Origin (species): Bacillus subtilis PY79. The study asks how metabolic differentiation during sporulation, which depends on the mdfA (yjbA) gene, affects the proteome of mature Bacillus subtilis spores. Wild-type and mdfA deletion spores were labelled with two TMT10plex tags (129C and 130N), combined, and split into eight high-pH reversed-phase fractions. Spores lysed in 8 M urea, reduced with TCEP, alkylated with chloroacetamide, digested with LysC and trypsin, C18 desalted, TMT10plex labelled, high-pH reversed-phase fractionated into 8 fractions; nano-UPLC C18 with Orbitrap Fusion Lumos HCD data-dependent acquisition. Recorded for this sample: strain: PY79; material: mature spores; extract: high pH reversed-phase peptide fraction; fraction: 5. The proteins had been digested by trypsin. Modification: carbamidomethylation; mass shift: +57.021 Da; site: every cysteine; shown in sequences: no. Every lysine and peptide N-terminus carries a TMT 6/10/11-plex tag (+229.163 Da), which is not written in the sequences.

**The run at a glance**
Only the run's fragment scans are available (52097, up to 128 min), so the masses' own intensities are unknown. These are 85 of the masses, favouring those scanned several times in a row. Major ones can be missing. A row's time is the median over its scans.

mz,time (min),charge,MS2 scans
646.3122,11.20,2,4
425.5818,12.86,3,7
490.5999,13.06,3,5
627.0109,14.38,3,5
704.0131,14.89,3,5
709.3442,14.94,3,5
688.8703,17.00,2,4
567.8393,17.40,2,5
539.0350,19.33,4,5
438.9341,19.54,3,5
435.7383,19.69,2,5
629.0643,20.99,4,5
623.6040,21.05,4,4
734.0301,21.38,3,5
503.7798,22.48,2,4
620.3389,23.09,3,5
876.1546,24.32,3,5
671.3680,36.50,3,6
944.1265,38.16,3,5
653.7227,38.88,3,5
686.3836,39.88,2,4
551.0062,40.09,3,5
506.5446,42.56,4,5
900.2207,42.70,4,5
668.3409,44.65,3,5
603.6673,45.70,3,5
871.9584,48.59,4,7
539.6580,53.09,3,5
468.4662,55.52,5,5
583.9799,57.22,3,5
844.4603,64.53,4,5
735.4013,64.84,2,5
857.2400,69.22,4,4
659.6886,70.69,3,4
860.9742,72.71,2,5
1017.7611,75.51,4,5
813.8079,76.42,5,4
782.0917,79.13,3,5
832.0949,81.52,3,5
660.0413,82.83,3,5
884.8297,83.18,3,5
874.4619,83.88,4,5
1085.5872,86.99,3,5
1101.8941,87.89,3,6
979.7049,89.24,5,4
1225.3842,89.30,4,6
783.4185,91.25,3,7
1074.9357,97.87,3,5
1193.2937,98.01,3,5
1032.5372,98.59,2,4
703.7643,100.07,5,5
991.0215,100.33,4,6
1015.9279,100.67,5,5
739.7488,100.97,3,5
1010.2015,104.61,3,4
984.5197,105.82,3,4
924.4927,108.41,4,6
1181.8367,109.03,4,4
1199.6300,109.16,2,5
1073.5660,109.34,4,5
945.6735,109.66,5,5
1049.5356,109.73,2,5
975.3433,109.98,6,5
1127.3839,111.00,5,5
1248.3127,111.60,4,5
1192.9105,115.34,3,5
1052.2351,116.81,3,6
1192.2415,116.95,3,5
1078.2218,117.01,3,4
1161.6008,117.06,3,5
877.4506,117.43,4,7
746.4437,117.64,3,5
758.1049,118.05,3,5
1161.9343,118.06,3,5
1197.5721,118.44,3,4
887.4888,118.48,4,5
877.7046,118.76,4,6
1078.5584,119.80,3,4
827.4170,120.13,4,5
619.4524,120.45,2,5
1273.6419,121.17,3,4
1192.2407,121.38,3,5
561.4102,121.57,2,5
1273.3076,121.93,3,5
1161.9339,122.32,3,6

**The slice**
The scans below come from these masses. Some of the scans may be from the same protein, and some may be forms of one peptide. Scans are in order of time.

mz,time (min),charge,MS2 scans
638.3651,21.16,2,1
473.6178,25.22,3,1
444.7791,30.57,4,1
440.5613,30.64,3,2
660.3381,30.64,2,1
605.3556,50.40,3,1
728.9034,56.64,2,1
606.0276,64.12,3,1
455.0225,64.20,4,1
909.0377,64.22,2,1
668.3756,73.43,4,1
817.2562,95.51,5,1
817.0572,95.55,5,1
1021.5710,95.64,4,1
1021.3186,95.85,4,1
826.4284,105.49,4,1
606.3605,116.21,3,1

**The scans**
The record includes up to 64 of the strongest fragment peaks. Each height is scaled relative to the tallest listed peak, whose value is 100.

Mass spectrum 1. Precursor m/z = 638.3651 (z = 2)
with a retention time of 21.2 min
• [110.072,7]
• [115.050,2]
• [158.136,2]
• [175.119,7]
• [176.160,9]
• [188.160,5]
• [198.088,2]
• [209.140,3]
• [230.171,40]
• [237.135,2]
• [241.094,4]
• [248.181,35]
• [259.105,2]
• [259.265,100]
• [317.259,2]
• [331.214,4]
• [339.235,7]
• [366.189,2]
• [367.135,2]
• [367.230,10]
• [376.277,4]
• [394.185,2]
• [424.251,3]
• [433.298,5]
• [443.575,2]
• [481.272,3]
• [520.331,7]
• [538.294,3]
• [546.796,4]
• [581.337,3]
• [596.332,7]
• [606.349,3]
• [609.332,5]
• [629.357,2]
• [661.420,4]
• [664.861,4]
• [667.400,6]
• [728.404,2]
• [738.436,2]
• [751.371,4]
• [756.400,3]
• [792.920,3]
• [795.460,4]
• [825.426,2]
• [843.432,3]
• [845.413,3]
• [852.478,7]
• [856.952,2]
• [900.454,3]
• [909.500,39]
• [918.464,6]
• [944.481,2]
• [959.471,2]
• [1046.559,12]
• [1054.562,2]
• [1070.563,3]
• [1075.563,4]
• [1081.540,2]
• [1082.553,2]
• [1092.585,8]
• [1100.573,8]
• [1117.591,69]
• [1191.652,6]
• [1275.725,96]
Top candidate: HGGGAFSGK (confidence 0.99)
Source protein: S-adenosylmethionine synthase (metK, P54419)
Peak labels:
376.277  y1
433.298  y2
520.331  y3
667.400  y4
738.436  y5
795.460  y6
852.478  y7
909.500  y8
367.230  b1
424.251  b2
481.272  b3
538.294  b4
609.332  b5
756.400  b6
843.432  b7
900.454  b8
825.426  b7-H2O
339.235  a1
581.337  a5
728.404  a6
629.357  precursor-H2O(2+)
1275.725  precursor
110.072  imm. H
230.171  cleaved tag

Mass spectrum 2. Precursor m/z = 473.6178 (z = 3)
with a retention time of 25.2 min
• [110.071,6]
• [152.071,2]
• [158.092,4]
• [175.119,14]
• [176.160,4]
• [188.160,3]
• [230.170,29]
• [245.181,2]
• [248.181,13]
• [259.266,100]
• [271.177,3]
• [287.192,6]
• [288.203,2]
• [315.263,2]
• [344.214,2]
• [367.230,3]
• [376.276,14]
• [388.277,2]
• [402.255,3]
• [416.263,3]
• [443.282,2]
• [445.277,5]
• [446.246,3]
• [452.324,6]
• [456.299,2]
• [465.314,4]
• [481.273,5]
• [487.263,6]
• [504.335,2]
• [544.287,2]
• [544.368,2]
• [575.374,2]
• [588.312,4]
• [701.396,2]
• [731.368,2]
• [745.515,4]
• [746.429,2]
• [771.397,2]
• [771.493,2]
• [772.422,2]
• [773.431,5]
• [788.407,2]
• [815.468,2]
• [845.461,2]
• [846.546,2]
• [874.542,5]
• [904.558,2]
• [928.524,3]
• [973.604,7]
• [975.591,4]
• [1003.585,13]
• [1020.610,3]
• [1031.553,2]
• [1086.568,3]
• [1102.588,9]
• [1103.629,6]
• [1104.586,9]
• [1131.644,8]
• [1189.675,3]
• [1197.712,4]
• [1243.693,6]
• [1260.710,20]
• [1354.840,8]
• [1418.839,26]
Top candidate: TDKAEQLR (confidence 0.99)
Source protein: S-adenosylmethionine synthase (metK, P54419)
Peak labels:
175.119  y1
288.203  y2
416.263  y3
973.604  y6
446.246  b2
402.255  b3(2+)
874.542  b4
1003.585  b5
1131.644  b6
158.092  y1-NH3
271.177  y2-NH3
846.546  a4
975.591  a5
1418.839  precursor
230.170  cleaved tag

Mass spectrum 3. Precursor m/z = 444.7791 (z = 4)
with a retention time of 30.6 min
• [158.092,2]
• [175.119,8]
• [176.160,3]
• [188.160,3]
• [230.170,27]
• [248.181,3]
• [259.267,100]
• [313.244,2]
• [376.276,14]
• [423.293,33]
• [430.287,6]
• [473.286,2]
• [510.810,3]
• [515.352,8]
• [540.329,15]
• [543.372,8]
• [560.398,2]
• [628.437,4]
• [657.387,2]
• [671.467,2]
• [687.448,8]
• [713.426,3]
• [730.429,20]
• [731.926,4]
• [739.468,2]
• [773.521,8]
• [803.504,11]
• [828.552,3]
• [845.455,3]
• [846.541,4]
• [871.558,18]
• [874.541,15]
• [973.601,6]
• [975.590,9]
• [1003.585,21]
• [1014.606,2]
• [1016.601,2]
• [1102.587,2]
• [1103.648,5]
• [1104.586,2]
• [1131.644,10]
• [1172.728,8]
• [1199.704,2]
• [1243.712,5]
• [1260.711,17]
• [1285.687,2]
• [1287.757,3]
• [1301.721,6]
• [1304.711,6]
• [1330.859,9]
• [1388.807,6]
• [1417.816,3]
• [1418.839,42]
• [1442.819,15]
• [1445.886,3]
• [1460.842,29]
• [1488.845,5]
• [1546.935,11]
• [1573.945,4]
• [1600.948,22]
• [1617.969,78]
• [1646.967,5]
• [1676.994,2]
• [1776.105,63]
Against scan 2, this peptide measures about 357.26 Da heavier. Recurring here: that scan's b4, b5 and b6. Shifted by that mass: that scan's b2 to 803.504 (b3 here), y3 to 773.521 (y4 here), y6 to 1330.859 (y7 here).
Top candidate: TDKAEQLRK (confidence 0.90)
Source protein: S-adenosylmethionine synthase (metK, P54419)
Peak labels:
376.276  y1
773.521  y4
973.601  y6
1330.859  y7
1445.886  y8
803.504  b3
874.541  b4
1003.585  b5
1131.644  b6
515.352  y2-NH3
628.437  y3-NH3
846.541  a4
975.590  a5
1103.648  a6
1776.105  precursor
230.170  cleaved tag

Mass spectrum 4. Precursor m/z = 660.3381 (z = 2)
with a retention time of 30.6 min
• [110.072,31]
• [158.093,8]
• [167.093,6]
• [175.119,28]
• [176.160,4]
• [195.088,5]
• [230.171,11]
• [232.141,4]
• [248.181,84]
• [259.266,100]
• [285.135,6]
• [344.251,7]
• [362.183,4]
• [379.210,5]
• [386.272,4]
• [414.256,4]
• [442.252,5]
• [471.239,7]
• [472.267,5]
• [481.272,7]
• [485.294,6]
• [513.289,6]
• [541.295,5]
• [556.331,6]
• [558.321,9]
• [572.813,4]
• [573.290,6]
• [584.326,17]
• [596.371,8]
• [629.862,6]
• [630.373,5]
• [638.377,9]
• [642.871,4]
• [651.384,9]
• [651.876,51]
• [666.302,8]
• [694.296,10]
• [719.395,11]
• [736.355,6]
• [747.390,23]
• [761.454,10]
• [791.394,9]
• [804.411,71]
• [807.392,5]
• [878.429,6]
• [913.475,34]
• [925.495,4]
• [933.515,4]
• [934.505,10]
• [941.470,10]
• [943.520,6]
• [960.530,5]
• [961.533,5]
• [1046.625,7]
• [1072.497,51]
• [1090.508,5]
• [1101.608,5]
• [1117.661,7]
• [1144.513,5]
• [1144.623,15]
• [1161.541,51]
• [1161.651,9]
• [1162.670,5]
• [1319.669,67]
Top candidate: Q[Ammonia-loss]TAAYGHFGR (confidence 0.75)
Source protein: S-adenosylmethionine synthase (metK, P54419), if the peptide is right
Peak labels:
175.119  y1
232.141  y2
379.210  y3
573.290  y5
736.355  y6
807.392  y7
878.429  y8
442.252  b2
513.289  b3
584.326  b4
747.390  b5
804.411  b6
941.470  b7
471.239  b7(2+)
158.093  y1-NH3
362.183  y3-NH3
414.256  a2
485.294  a3
556.331  a4
719.395  a5
913.475  a7
1319.669  precursor
110.072  imm. H
230.171  cleaved tag

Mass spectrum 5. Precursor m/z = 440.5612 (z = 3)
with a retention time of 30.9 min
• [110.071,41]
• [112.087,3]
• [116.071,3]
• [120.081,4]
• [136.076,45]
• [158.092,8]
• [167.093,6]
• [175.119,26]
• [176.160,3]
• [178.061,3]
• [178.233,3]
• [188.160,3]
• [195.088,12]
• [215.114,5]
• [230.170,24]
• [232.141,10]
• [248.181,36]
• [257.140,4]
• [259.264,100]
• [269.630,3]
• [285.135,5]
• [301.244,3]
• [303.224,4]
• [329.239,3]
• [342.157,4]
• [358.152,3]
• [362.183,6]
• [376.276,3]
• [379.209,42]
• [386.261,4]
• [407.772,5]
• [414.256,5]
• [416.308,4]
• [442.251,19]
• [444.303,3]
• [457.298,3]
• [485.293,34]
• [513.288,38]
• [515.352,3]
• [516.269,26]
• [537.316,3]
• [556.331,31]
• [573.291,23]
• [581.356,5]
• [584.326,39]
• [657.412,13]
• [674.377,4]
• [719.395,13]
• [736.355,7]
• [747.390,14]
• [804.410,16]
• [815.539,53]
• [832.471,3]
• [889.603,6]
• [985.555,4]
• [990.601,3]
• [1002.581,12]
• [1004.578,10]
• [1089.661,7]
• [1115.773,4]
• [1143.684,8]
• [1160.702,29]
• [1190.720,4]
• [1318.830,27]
Top candidate: Q[Ammonia-loss]TAAYGHFGR (confidence 0.75)
Source protein: S-adenosylmethionine synthase (metK, P54419), if the peptide is right
Peak labels:
175.119  y1
232.141  y2
379.209  y3
516.269  y4
573.291  y5
736.355  y6
442.251  b2
513.288  b3
584.326  b4
747.390  b5
804.410  b6
158.092  y1-NH3
215.114  y2-NH3
362.183  y3-NH3
414.256  a2
485.293  a3
556.331  a4
719.395  a5
167.093  int GH-CO
195.088  int GH
257.140  int HF-CO
285.135  int HF
342.157  int GHF
358.152  int YGH
110.071  imm. H
112.087  imm. R-NH3
120.081  imm. F
136.076  imm. Y
230.170  cleaved tag

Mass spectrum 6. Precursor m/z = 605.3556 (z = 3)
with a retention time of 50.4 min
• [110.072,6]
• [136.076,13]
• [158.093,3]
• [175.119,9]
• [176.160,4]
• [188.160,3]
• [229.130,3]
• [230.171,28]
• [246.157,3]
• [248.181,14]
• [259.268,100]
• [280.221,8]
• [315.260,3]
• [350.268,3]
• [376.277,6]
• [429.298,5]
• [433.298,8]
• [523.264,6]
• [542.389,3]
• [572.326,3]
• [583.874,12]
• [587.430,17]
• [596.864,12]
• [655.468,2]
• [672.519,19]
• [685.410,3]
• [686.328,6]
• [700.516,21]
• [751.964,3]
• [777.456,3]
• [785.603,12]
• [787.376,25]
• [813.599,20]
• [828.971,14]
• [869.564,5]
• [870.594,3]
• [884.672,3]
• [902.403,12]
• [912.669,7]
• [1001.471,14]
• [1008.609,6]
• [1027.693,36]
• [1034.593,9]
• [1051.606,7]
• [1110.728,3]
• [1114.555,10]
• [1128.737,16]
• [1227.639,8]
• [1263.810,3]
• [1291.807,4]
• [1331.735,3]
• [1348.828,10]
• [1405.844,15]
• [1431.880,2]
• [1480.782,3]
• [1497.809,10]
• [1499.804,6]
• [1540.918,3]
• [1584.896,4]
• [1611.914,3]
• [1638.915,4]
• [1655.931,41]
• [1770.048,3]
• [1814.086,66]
Top candidate: KIIVDTYGGYAR (confidence 0.99)
Source protein: S-adenosylmethionine synthase (metK, P54419)
Peak labels:
175.119  y1
246.157  y2
523.264  y5
686.328  y6
787.376  y7
902.403  y8
1001.471  y9
1114.555  y10
1227.639  y11
587.430  b1
700.516  b2
813.599  b3
912.669  b4
1027.693  b5
1128.737  b6
1291.807  b7
1348.828  b8
1405.844  b9
158.093  y1-NH3
229.130  y2-NH3
1110.728  b6-H2O
672.519  a2
785.603  a3
884.672  a4
1263.810  a7
136.076  imm. Y
230.171  cleaved tag

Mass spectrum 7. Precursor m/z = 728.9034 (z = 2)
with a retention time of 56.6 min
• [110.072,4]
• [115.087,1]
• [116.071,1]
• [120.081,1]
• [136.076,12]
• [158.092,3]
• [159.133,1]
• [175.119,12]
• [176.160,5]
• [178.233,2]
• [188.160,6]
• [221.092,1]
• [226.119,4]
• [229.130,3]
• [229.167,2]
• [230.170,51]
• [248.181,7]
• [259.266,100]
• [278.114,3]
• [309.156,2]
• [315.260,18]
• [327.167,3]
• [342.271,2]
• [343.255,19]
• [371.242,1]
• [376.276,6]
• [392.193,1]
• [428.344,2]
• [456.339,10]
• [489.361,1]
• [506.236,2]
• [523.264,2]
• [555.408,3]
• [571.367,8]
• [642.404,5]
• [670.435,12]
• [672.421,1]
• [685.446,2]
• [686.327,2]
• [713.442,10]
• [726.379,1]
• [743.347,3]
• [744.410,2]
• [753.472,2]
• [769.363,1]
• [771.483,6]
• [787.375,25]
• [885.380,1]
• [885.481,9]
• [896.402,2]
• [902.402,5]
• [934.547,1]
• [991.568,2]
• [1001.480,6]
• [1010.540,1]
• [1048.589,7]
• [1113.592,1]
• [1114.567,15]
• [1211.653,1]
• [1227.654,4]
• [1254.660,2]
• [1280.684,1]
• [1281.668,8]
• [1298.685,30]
Relative to scan 6, this peptide measures about 357.25 Da lighter. Recurring here: scan 6's y1, y5, y6, y7, y8 and y9. Moved by the same mass: that scan's b2 to 343.255 (b1 here), b3 to 456.339 (b2 here), b4 to 555.408 (b3 here), b5 to 670.435 (b4 here), b6 to 771.483 (b5 here).
Top candidate: IIVDTYGGYAR (confidence 0.99)
Source protein: S-adenosylmethionine synthase (metK, P54419)
Peak labels:
175.119  y1
523.264  y5
686.327  y6
787.375  y7
902.402  y8
1001.480  y9
343.255  b1
456.339  b2
555.408  b3
670.435  b4
771.483  b5
934.547  b6
991.568  b7
1048.589  b8
1211.653  b9
158.092  y1-NH3
229.130  y2-NH3
392.193  y3-NH3
506.236  y5-NH3
769.363  y7-H2O
885.380  y8-NH3
753.472  b5-H2O
315.260  a1
428.344  a2
278.114  int YGG
136.076  imm. Y
230.170  cleaved tag

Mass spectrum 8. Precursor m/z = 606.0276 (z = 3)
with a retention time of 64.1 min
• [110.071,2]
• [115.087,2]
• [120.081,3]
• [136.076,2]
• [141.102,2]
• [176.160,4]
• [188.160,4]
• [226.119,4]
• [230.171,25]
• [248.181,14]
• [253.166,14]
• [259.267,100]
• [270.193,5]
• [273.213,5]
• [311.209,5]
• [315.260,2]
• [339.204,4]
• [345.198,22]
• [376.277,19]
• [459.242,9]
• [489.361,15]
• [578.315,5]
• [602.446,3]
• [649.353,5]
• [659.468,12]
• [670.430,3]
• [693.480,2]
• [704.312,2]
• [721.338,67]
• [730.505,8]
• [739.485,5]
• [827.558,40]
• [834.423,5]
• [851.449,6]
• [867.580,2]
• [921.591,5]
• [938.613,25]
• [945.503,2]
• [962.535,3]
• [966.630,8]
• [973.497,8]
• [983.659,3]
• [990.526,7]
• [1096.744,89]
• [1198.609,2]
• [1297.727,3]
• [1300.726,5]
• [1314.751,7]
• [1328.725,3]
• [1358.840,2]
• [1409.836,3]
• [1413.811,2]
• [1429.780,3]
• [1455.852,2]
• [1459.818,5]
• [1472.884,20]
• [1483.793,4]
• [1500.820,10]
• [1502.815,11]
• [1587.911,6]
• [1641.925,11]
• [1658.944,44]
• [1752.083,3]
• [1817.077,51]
Top candidate: NNFDLRPAGIIK (confidence 0.90)
Source protein: S-adenosylmethionine synthase (metK, P54419)
Peak labels:
376.277  y1
489.361  y2
602.446  y3
659.468  y4
730.505  y5
827.558  y6
983.659  y7
1096.744  y8
1358.840  y10
1472.884  y11
966.630  y7-NH3
1455.852  y11-NH3
226.119  int PAG
339.204  int PAGI
120.081  imm. F
230.171  cleaved tag

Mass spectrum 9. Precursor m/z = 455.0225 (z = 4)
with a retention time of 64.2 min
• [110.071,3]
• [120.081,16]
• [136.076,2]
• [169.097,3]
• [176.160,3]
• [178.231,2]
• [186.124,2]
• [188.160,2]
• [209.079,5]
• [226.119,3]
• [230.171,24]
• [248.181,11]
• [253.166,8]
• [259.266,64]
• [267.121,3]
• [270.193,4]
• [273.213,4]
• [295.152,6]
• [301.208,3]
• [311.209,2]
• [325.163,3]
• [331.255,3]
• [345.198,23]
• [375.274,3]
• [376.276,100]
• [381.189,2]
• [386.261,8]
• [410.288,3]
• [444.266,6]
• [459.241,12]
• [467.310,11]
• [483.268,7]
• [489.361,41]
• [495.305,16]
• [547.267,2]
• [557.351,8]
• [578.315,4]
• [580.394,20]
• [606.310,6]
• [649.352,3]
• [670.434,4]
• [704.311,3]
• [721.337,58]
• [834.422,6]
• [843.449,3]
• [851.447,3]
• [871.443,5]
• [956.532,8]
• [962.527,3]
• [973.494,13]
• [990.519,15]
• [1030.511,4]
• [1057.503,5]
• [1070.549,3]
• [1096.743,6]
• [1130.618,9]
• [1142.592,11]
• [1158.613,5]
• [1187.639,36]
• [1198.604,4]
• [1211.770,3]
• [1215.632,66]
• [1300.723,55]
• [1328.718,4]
Compared with scan 8, this peptide measures about 1.00 Da heavier. Shared peaks include scan 8's y1, y2 and y8.
Top candidate: N[Deamidated]NFDLRPAGIIK (confidence 0.95)
Source protein: S-adenosylmethionine synthase (metK, P54419)
Peak labels:
376.276  y1
489.361  y2
1096.743  y8
1211.770  y9
345.198  b1
459.241  b2
606.310  b3
721.337  b4
834.422  b5
990.519  b6
1158.613  b8
1215.632  b9
1328.718  b10
704.311  b4-NH3
973.494  b6-NH3
1070.549  b7-NH3
1198.604  b9-NH3
578.315  a3
962.527  a6
1130.618  a8
1187.639  a9
1300.723  a10
169.097  int PA
226.119  int PAG
270.193  int LR
120.081  imm. F
230.171  cleaved tag

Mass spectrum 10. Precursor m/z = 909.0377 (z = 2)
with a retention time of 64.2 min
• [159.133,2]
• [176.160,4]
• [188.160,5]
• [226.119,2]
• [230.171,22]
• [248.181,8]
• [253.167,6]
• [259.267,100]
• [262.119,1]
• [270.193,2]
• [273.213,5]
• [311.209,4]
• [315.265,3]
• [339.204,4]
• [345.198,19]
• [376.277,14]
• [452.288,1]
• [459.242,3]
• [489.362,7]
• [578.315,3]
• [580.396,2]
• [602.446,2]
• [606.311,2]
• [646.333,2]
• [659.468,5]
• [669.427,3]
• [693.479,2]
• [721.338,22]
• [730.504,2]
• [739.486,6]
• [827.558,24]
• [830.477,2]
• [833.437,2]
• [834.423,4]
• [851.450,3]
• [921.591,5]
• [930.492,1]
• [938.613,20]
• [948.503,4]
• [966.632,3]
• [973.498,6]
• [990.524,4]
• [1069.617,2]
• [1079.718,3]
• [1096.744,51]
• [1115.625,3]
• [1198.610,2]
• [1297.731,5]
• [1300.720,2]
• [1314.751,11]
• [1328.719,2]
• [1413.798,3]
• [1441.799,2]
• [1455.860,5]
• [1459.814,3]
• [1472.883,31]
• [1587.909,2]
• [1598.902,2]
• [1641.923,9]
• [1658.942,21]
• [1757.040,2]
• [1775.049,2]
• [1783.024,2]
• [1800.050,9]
Same neutral mass as scan 9, in a different charge state and at about the same time. The peaks in common include that scan's b3, b4, b5, b6, b10, y1, y2 and y8.
Top candidate: N[Deamidated]NFDLRPAGIIK (confidence 0.99)
Source protein: S-adenosylmethionine synthase (metK, P54419)
Peak labels:
376.277  y1
489.362  y2
602.446  y3
659.468  y4
730.504  y5
827.558  y6
1096.744  y8
1472.883  y11
345.198  b1
459.242  b2
606.311  b3
721.338  b4
834.423  b5
990.524  b6
1328.719  b10
1441.799  b11
966.632  y7-NH3
1079.718  y8-NH3
1455.860  y11-NH3
973.498  b6-NH3
1198.610  b9-NH3
578.315  a3
1300.720  a10
226.119  int PAG
262.119  int NF
270.193  int LR
339.204  int PAGI
452.288  int PAGII
230.171  cleaved tag

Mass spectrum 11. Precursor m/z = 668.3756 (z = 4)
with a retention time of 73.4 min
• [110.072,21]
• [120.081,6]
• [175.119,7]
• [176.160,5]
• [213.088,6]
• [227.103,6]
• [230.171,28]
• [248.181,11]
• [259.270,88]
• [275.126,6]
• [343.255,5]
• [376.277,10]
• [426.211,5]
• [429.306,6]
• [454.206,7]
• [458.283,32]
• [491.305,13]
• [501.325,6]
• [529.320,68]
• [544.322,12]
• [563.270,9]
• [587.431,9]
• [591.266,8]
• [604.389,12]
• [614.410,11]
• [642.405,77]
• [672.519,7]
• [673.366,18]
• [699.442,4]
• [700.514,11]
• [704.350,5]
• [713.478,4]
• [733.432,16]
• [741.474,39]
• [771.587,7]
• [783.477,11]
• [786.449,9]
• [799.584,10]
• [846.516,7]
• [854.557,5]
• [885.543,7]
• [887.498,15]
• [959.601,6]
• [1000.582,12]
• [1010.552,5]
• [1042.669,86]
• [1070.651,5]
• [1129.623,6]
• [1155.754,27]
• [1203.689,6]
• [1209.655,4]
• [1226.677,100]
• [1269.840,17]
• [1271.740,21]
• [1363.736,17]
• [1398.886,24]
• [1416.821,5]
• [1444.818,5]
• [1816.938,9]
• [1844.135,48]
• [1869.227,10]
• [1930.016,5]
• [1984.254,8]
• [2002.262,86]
Top candidate: IDAIVISTQHHPEITLEQIQR (confidence 0.99)
Source protein: S-adenosylmethionine synthase (metK, P54419)
Peak labels:
175.119  y1
544.322  y4
673.366  y5
786.449  y6
887.498  y7
1000.582  y8
1129.623  y9
1226.677  y10
1363.736  y11
1816.938  y15
1930.016  y16
343.255  b1
458.283  b2
529.320  b3
642.405  b4
741.474  b5
854.557  b6
1444.818  b11
1209.655  y10-NH3
501.325  a3
614.410  a4
713.478  a5
1416.821  a11
227.103  int PE
275.126  int HH
454.206  int STQH
110.072  imm. H
230.171  cleaved tag
Likely interfering peptide: KLVGADLIEIKD (3+), giving y2 491.305, y3 604.389, b2 700.514, y4 733.432, b3 799.584, y5 846.516, y6 959.601, b6 1042.669, b7 1155.754

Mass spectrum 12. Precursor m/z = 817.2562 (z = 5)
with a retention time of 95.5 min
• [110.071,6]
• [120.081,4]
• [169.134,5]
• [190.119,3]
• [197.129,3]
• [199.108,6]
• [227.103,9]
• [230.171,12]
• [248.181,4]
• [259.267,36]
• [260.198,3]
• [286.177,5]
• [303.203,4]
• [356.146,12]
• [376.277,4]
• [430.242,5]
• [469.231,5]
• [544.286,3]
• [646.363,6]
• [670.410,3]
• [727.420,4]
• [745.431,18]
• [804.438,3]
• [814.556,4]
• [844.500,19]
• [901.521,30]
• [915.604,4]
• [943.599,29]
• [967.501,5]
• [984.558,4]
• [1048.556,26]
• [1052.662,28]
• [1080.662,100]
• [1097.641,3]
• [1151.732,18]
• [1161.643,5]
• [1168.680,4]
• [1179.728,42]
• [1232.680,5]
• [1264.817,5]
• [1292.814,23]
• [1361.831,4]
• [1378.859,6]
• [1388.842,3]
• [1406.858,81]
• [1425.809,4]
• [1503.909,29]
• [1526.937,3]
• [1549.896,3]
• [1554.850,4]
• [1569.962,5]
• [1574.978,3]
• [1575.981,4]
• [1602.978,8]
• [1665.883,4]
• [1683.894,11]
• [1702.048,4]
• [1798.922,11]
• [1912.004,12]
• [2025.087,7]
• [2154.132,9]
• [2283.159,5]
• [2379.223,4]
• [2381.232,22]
Top candidate: NIKEHVINPVVPEELIDEETKYFINPTGR at M+1 (confidence 0.99)
Source protein: S-adenosylmethionine synthase (metK, P54419)
Peak labels:
430.242  y4
544.286  y5
804.438  y7
967.501  y8
1425.809  y10
1554.850  y11
1683.894  y12
1798.922  y13
1912.004  y14
2025.087  y15
2154.132  y16
2283.159  y17
814.556  b3
943.599  b4
1080.662  b5
1179.728  b6
1292.814  b7
1406.858  b8
1503.909  b9
1602.978  b10
1702.048  b11
1665.883  y12-H2O
1388.842  b8-H2O
915.604  a4
1052.662  a5
1151.732  a6
1264.817  a7
1378.859  a8
1574.978  a10
169.134  int PV-CO
197.129  int PV
199.108  int PT
227.103  int PE
356.146  int PEE
469.231  int PEEL
110.071  imm. H
120.081  imm. F
230.171  cleaved tag
1575.981  a10 iso1

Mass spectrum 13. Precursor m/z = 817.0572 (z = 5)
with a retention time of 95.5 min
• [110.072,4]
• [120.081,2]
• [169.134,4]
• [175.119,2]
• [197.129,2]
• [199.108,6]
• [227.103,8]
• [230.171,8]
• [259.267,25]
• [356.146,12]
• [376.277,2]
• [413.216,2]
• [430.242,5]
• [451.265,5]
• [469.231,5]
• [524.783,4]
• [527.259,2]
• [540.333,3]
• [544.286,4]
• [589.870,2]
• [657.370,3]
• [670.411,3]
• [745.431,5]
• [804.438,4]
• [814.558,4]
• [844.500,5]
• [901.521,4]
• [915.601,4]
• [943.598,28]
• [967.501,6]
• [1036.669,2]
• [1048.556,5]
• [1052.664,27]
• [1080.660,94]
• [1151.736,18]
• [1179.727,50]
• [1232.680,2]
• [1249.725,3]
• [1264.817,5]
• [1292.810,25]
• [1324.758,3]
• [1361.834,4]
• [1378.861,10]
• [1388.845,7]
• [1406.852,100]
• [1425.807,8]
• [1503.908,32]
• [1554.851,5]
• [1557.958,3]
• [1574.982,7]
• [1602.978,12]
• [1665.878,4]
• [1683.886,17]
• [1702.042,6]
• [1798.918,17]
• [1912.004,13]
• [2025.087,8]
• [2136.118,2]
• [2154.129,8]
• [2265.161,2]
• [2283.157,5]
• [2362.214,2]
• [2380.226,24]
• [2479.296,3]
Top candidate: NIKEHVINPVVPEELIDEETKYFINPTGR (confidence 0.99)
Source protein: S-adenosylmethionine synthase (metK, P54419)
Peak labels:
175.119  y1
430.242  y4
544.286  y5
657.370  y6
804.438  y7
967.501  y8
1324.758  y9
1425.807  y10
1554.851  y11
1683.886  y12
1798.918  y13
1912.004  y14
2025.087  y15
2154.129  y16
2283.157  y17
2380.226  y18
2479.296  y19
814.558  b3
943.598  b4
1080.660  b5
1179.727  b6
1292.810  b7
1406.852  b8
1503.908  b9
1602.978  b10
1702.042  b11
413.216  y4-NH3
527.259  y5-NH3
1665.878  y12-H2O
2136.118  y16-H2O
2265.161  y17-H2O
2362.214  y18-H2O
1388.845  b8-H2O
915.601  a4
1052.664  a5
1151.736  a6
1264.817  a7
1378.861  a8
1574.982  a10
169.134  int PV-CO
197.129  int PV
199.108  int PT
227.103  int PE
356.146  int PEE
469.231  int PEEL
110.072  imm. H
120.081  imm. F
230.171  cleaved tag

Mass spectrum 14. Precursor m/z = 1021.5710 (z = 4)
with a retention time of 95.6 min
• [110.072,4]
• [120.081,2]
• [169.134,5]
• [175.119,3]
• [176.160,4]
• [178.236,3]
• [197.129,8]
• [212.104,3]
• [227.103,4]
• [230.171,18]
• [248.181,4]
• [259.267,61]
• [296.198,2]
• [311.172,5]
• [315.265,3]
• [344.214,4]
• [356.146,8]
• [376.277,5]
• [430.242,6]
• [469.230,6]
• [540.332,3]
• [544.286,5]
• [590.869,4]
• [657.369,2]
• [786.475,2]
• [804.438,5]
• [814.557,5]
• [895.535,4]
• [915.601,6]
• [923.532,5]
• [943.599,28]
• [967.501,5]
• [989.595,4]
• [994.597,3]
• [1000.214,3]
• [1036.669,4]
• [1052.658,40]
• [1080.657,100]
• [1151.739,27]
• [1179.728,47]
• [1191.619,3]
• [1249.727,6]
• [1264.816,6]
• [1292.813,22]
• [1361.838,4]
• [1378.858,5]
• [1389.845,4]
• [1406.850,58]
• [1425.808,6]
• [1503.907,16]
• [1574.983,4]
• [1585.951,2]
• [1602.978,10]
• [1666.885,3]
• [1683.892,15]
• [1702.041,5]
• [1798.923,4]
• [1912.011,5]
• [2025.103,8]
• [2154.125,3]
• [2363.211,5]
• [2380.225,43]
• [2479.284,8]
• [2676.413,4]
Top candidate: NIKEHVINPVVPEELIDEETKYFINPTGR at M+2 (confidence 0.99)
Source protein: S-adenosylmethionine synthase (metK, P54419)
Peak labels:
175.119  y1
430.242  y4
544.286  y5
657.369  y6
804.438  y7
967.501  y8
1425.808  y10
1683.892  y12
1798.923  y13
1912.011  y14
2025.103  y15
2154.125  y16
2380.225  y18
2479.284  y19
344.214  b1
814.557  b3
943.599  b4
1080.657  b5
1179.728  b6
1292.813  b7
1406.850  b8
1503.907  b9
1602.978  b10
1702.041  b11
2363.211  y18-NH3
1585.951  b10-NH3
915.601  a4
1052.658  a5
1151.739  a6
1264.816  a7
1378.858  a8
1574.983  a10
169.134  int PV-CO
197.129  int PV
212.104  int NP
227.103  int PE
296.198  int PVV
311.172  int NPV
356.146  int PEE
469.230  int PEEL
110.072  imm. H
120.081  imm. F
230.171  cleaved tag

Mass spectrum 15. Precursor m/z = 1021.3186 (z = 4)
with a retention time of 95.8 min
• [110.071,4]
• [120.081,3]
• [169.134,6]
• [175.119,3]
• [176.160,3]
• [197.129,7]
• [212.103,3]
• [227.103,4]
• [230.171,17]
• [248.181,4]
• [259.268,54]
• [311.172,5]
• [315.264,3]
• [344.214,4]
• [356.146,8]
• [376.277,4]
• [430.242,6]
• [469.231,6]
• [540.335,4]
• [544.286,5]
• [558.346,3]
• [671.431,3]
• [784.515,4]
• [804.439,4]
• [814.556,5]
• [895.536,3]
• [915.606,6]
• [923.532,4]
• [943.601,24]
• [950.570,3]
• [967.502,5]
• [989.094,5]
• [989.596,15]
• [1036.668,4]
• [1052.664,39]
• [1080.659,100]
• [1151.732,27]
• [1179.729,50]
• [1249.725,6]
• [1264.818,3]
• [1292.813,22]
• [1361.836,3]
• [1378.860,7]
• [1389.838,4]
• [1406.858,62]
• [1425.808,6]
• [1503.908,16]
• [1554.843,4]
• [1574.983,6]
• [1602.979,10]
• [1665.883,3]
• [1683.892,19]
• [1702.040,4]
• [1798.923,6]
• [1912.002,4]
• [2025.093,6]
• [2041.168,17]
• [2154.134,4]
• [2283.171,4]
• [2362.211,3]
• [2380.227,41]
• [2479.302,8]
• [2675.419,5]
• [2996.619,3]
Top candidate: NIKEHVINPVVPEELIDEETKYFINPTGR at M+1 (confidence 0.99)
Source protein: S-adenosylmethionine synthase (metK, P54419)
Peak labels:
175.119  y1
430.242  y4
544.286  y5
804.439  y7
967.502  y8
1425.808  y10
1554.843  y11
1683.892  y12
1798.923  y13
1912.002  y14
2025.093  y15
2154.134  y16
2283.171  y17
2380.227  y18
2479.302  y19
2675.419  y21
344.214  b1
814.556  b3
943.601  b4
1080.659  b5
1179.729  b6
1292.813  b7
1406.858  b8
1503.908  b9
1602.979  b10
1702.040  b11
1665.883  y12-H2O
2362.211  y18-H2O
1389.838  b8-NH3
915.606  a4
1052.664  a5
1151.732  a6
1264.818  a7
1378.860  a8
1574.983  a10
169.134  int PV-CO
197.129  int PV
212.103  int NP
227.103  int PE
311.172  int NPV
356.146  int PEE
469.231  int PEEL
110.071  imm. H
120.081  imm. F
230.171  cleaved tag

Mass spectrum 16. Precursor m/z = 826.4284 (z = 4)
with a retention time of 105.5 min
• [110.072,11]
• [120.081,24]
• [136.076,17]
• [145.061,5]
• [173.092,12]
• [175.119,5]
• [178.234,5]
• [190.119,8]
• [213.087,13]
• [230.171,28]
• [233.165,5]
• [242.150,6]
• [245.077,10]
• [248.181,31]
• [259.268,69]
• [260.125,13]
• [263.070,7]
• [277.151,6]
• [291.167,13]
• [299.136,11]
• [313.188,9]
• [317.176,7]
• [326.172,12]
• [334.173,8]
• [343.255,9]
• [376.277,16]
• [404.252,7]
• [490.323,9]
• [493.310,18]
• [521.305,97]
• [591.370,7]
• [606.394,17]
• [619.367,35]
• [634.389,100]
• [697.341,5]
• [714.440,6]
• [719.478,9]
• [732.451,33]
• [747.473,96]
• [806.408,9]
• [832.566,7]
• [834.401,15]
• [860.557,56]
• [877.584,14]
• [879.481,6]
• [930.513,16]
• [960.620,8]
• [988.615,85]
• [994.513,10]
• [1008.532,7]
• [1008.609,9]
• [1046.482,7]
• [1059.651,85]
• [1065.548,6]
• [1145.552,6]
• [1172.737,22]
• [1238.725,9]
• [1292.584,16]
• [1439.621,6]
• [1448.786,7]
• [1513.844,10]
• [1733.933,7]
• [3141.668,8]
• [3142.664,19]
Top candidate: unknown

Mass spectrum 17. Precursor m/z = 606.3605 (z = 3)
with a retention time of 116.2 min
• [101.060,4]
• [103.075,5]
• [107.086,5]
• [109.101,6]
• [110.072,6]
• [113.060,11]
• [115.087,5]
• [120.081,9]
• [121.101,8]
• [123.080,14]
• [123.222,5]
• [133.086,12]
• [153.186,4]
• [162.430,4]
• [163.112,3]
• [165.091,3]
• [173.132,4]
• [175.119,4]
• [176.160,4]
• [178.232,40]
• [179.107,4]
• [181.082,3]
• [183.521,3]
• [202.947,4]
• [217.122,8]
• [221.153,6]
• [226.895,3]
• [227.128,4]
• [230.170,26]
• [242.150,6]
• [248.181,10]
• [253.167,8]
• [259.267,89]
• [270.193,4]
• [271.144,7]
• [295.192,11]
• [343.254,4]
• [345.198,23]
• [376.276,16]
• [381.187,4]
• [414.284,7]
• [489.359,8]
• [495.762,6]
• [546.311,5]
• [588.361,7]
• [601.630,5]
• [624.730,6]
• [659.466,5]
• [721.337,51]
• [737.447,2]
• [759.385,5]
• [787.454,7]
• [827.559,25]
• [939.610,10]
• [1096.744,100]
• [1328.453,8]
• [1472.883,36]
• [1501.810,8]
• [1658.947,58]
Same neutral mass as scan 10, in a different charge state, but 52 min later. Recurring here: scan 10's b1, b4, y1, y2, y4, y6, y8 and y11.
Top candidate: N[Deamidated]NFDLRPAGIIK (confidence 0.95)
Source protein: S-adenosylmethionine synthase (metK, P54419)
Peak labels:
376.276  y1
489.359  y2
659.466  y4
827.559  y6
414.284  y6(2+)
1096.744  y8
1472.883  y11
345.198  b1
721.337  b4
495.762  b6(2+)
242.150  int AGI
120.081  imm. F
230.170  cleaved tag

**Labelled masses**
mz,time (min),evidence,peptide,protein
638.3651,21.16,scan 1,HGGGAFSGK,metK
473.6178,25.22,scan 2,TDKAEQLR,metK
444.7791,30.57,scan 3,TDKAEQLRK,metK
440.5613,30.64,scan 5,Q[Ammonia-loss]TAAYGHFGR (uncertain),"metK, if the peptide is right"
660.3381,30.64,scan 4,Q[Ammonia-loss]TAAYGHFGR (uncertain),"metK, if the peptide is right"
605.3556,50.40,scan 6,KIIVDTYGGYAR,metK
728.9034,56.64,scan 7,IIVDTYGGYAR,metK
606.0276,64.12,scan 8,NNFDLRPAGIIK,metK
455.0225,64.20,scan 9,N[Deamidated]NFDLRPAGIIK,metK
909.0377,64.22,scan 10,N[Deamidated]NFDLRPAGIIK,metK
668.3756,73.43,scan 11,IDAIVISTQHHPEITLEQIQR,metK
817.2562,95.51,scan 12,NIKEHVINPVVPEELIDEETKYFINPTGR at M+1,metK
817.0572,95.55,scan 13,NIKEHVINPVVPEELIDEETKYFINPTGR,metK
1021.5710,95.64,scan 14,NIKEHVINPVVPEELIDEETKYFINPTGR at M+2,metK
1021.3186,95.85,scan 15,NIKEHVINPVVPEELIDEETKYFINPTGR at M+1,metK
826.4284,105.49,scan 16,no label,-
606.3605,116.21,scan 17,N[Deamidated]NFDLRPAGIIK,metK

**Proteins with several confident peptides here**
- Scans 1, 2, 3, 6, 7, 8, 9, 10, 11, 12, 13, 14, 15 and 17: 8 peptides of S-adenosylmethionine synthase (metK, P54419). These scans cover residues 195-244, 260-280, 346-357 and 387-395 of its 400 residues. Scans 4 and 5 may belong here too.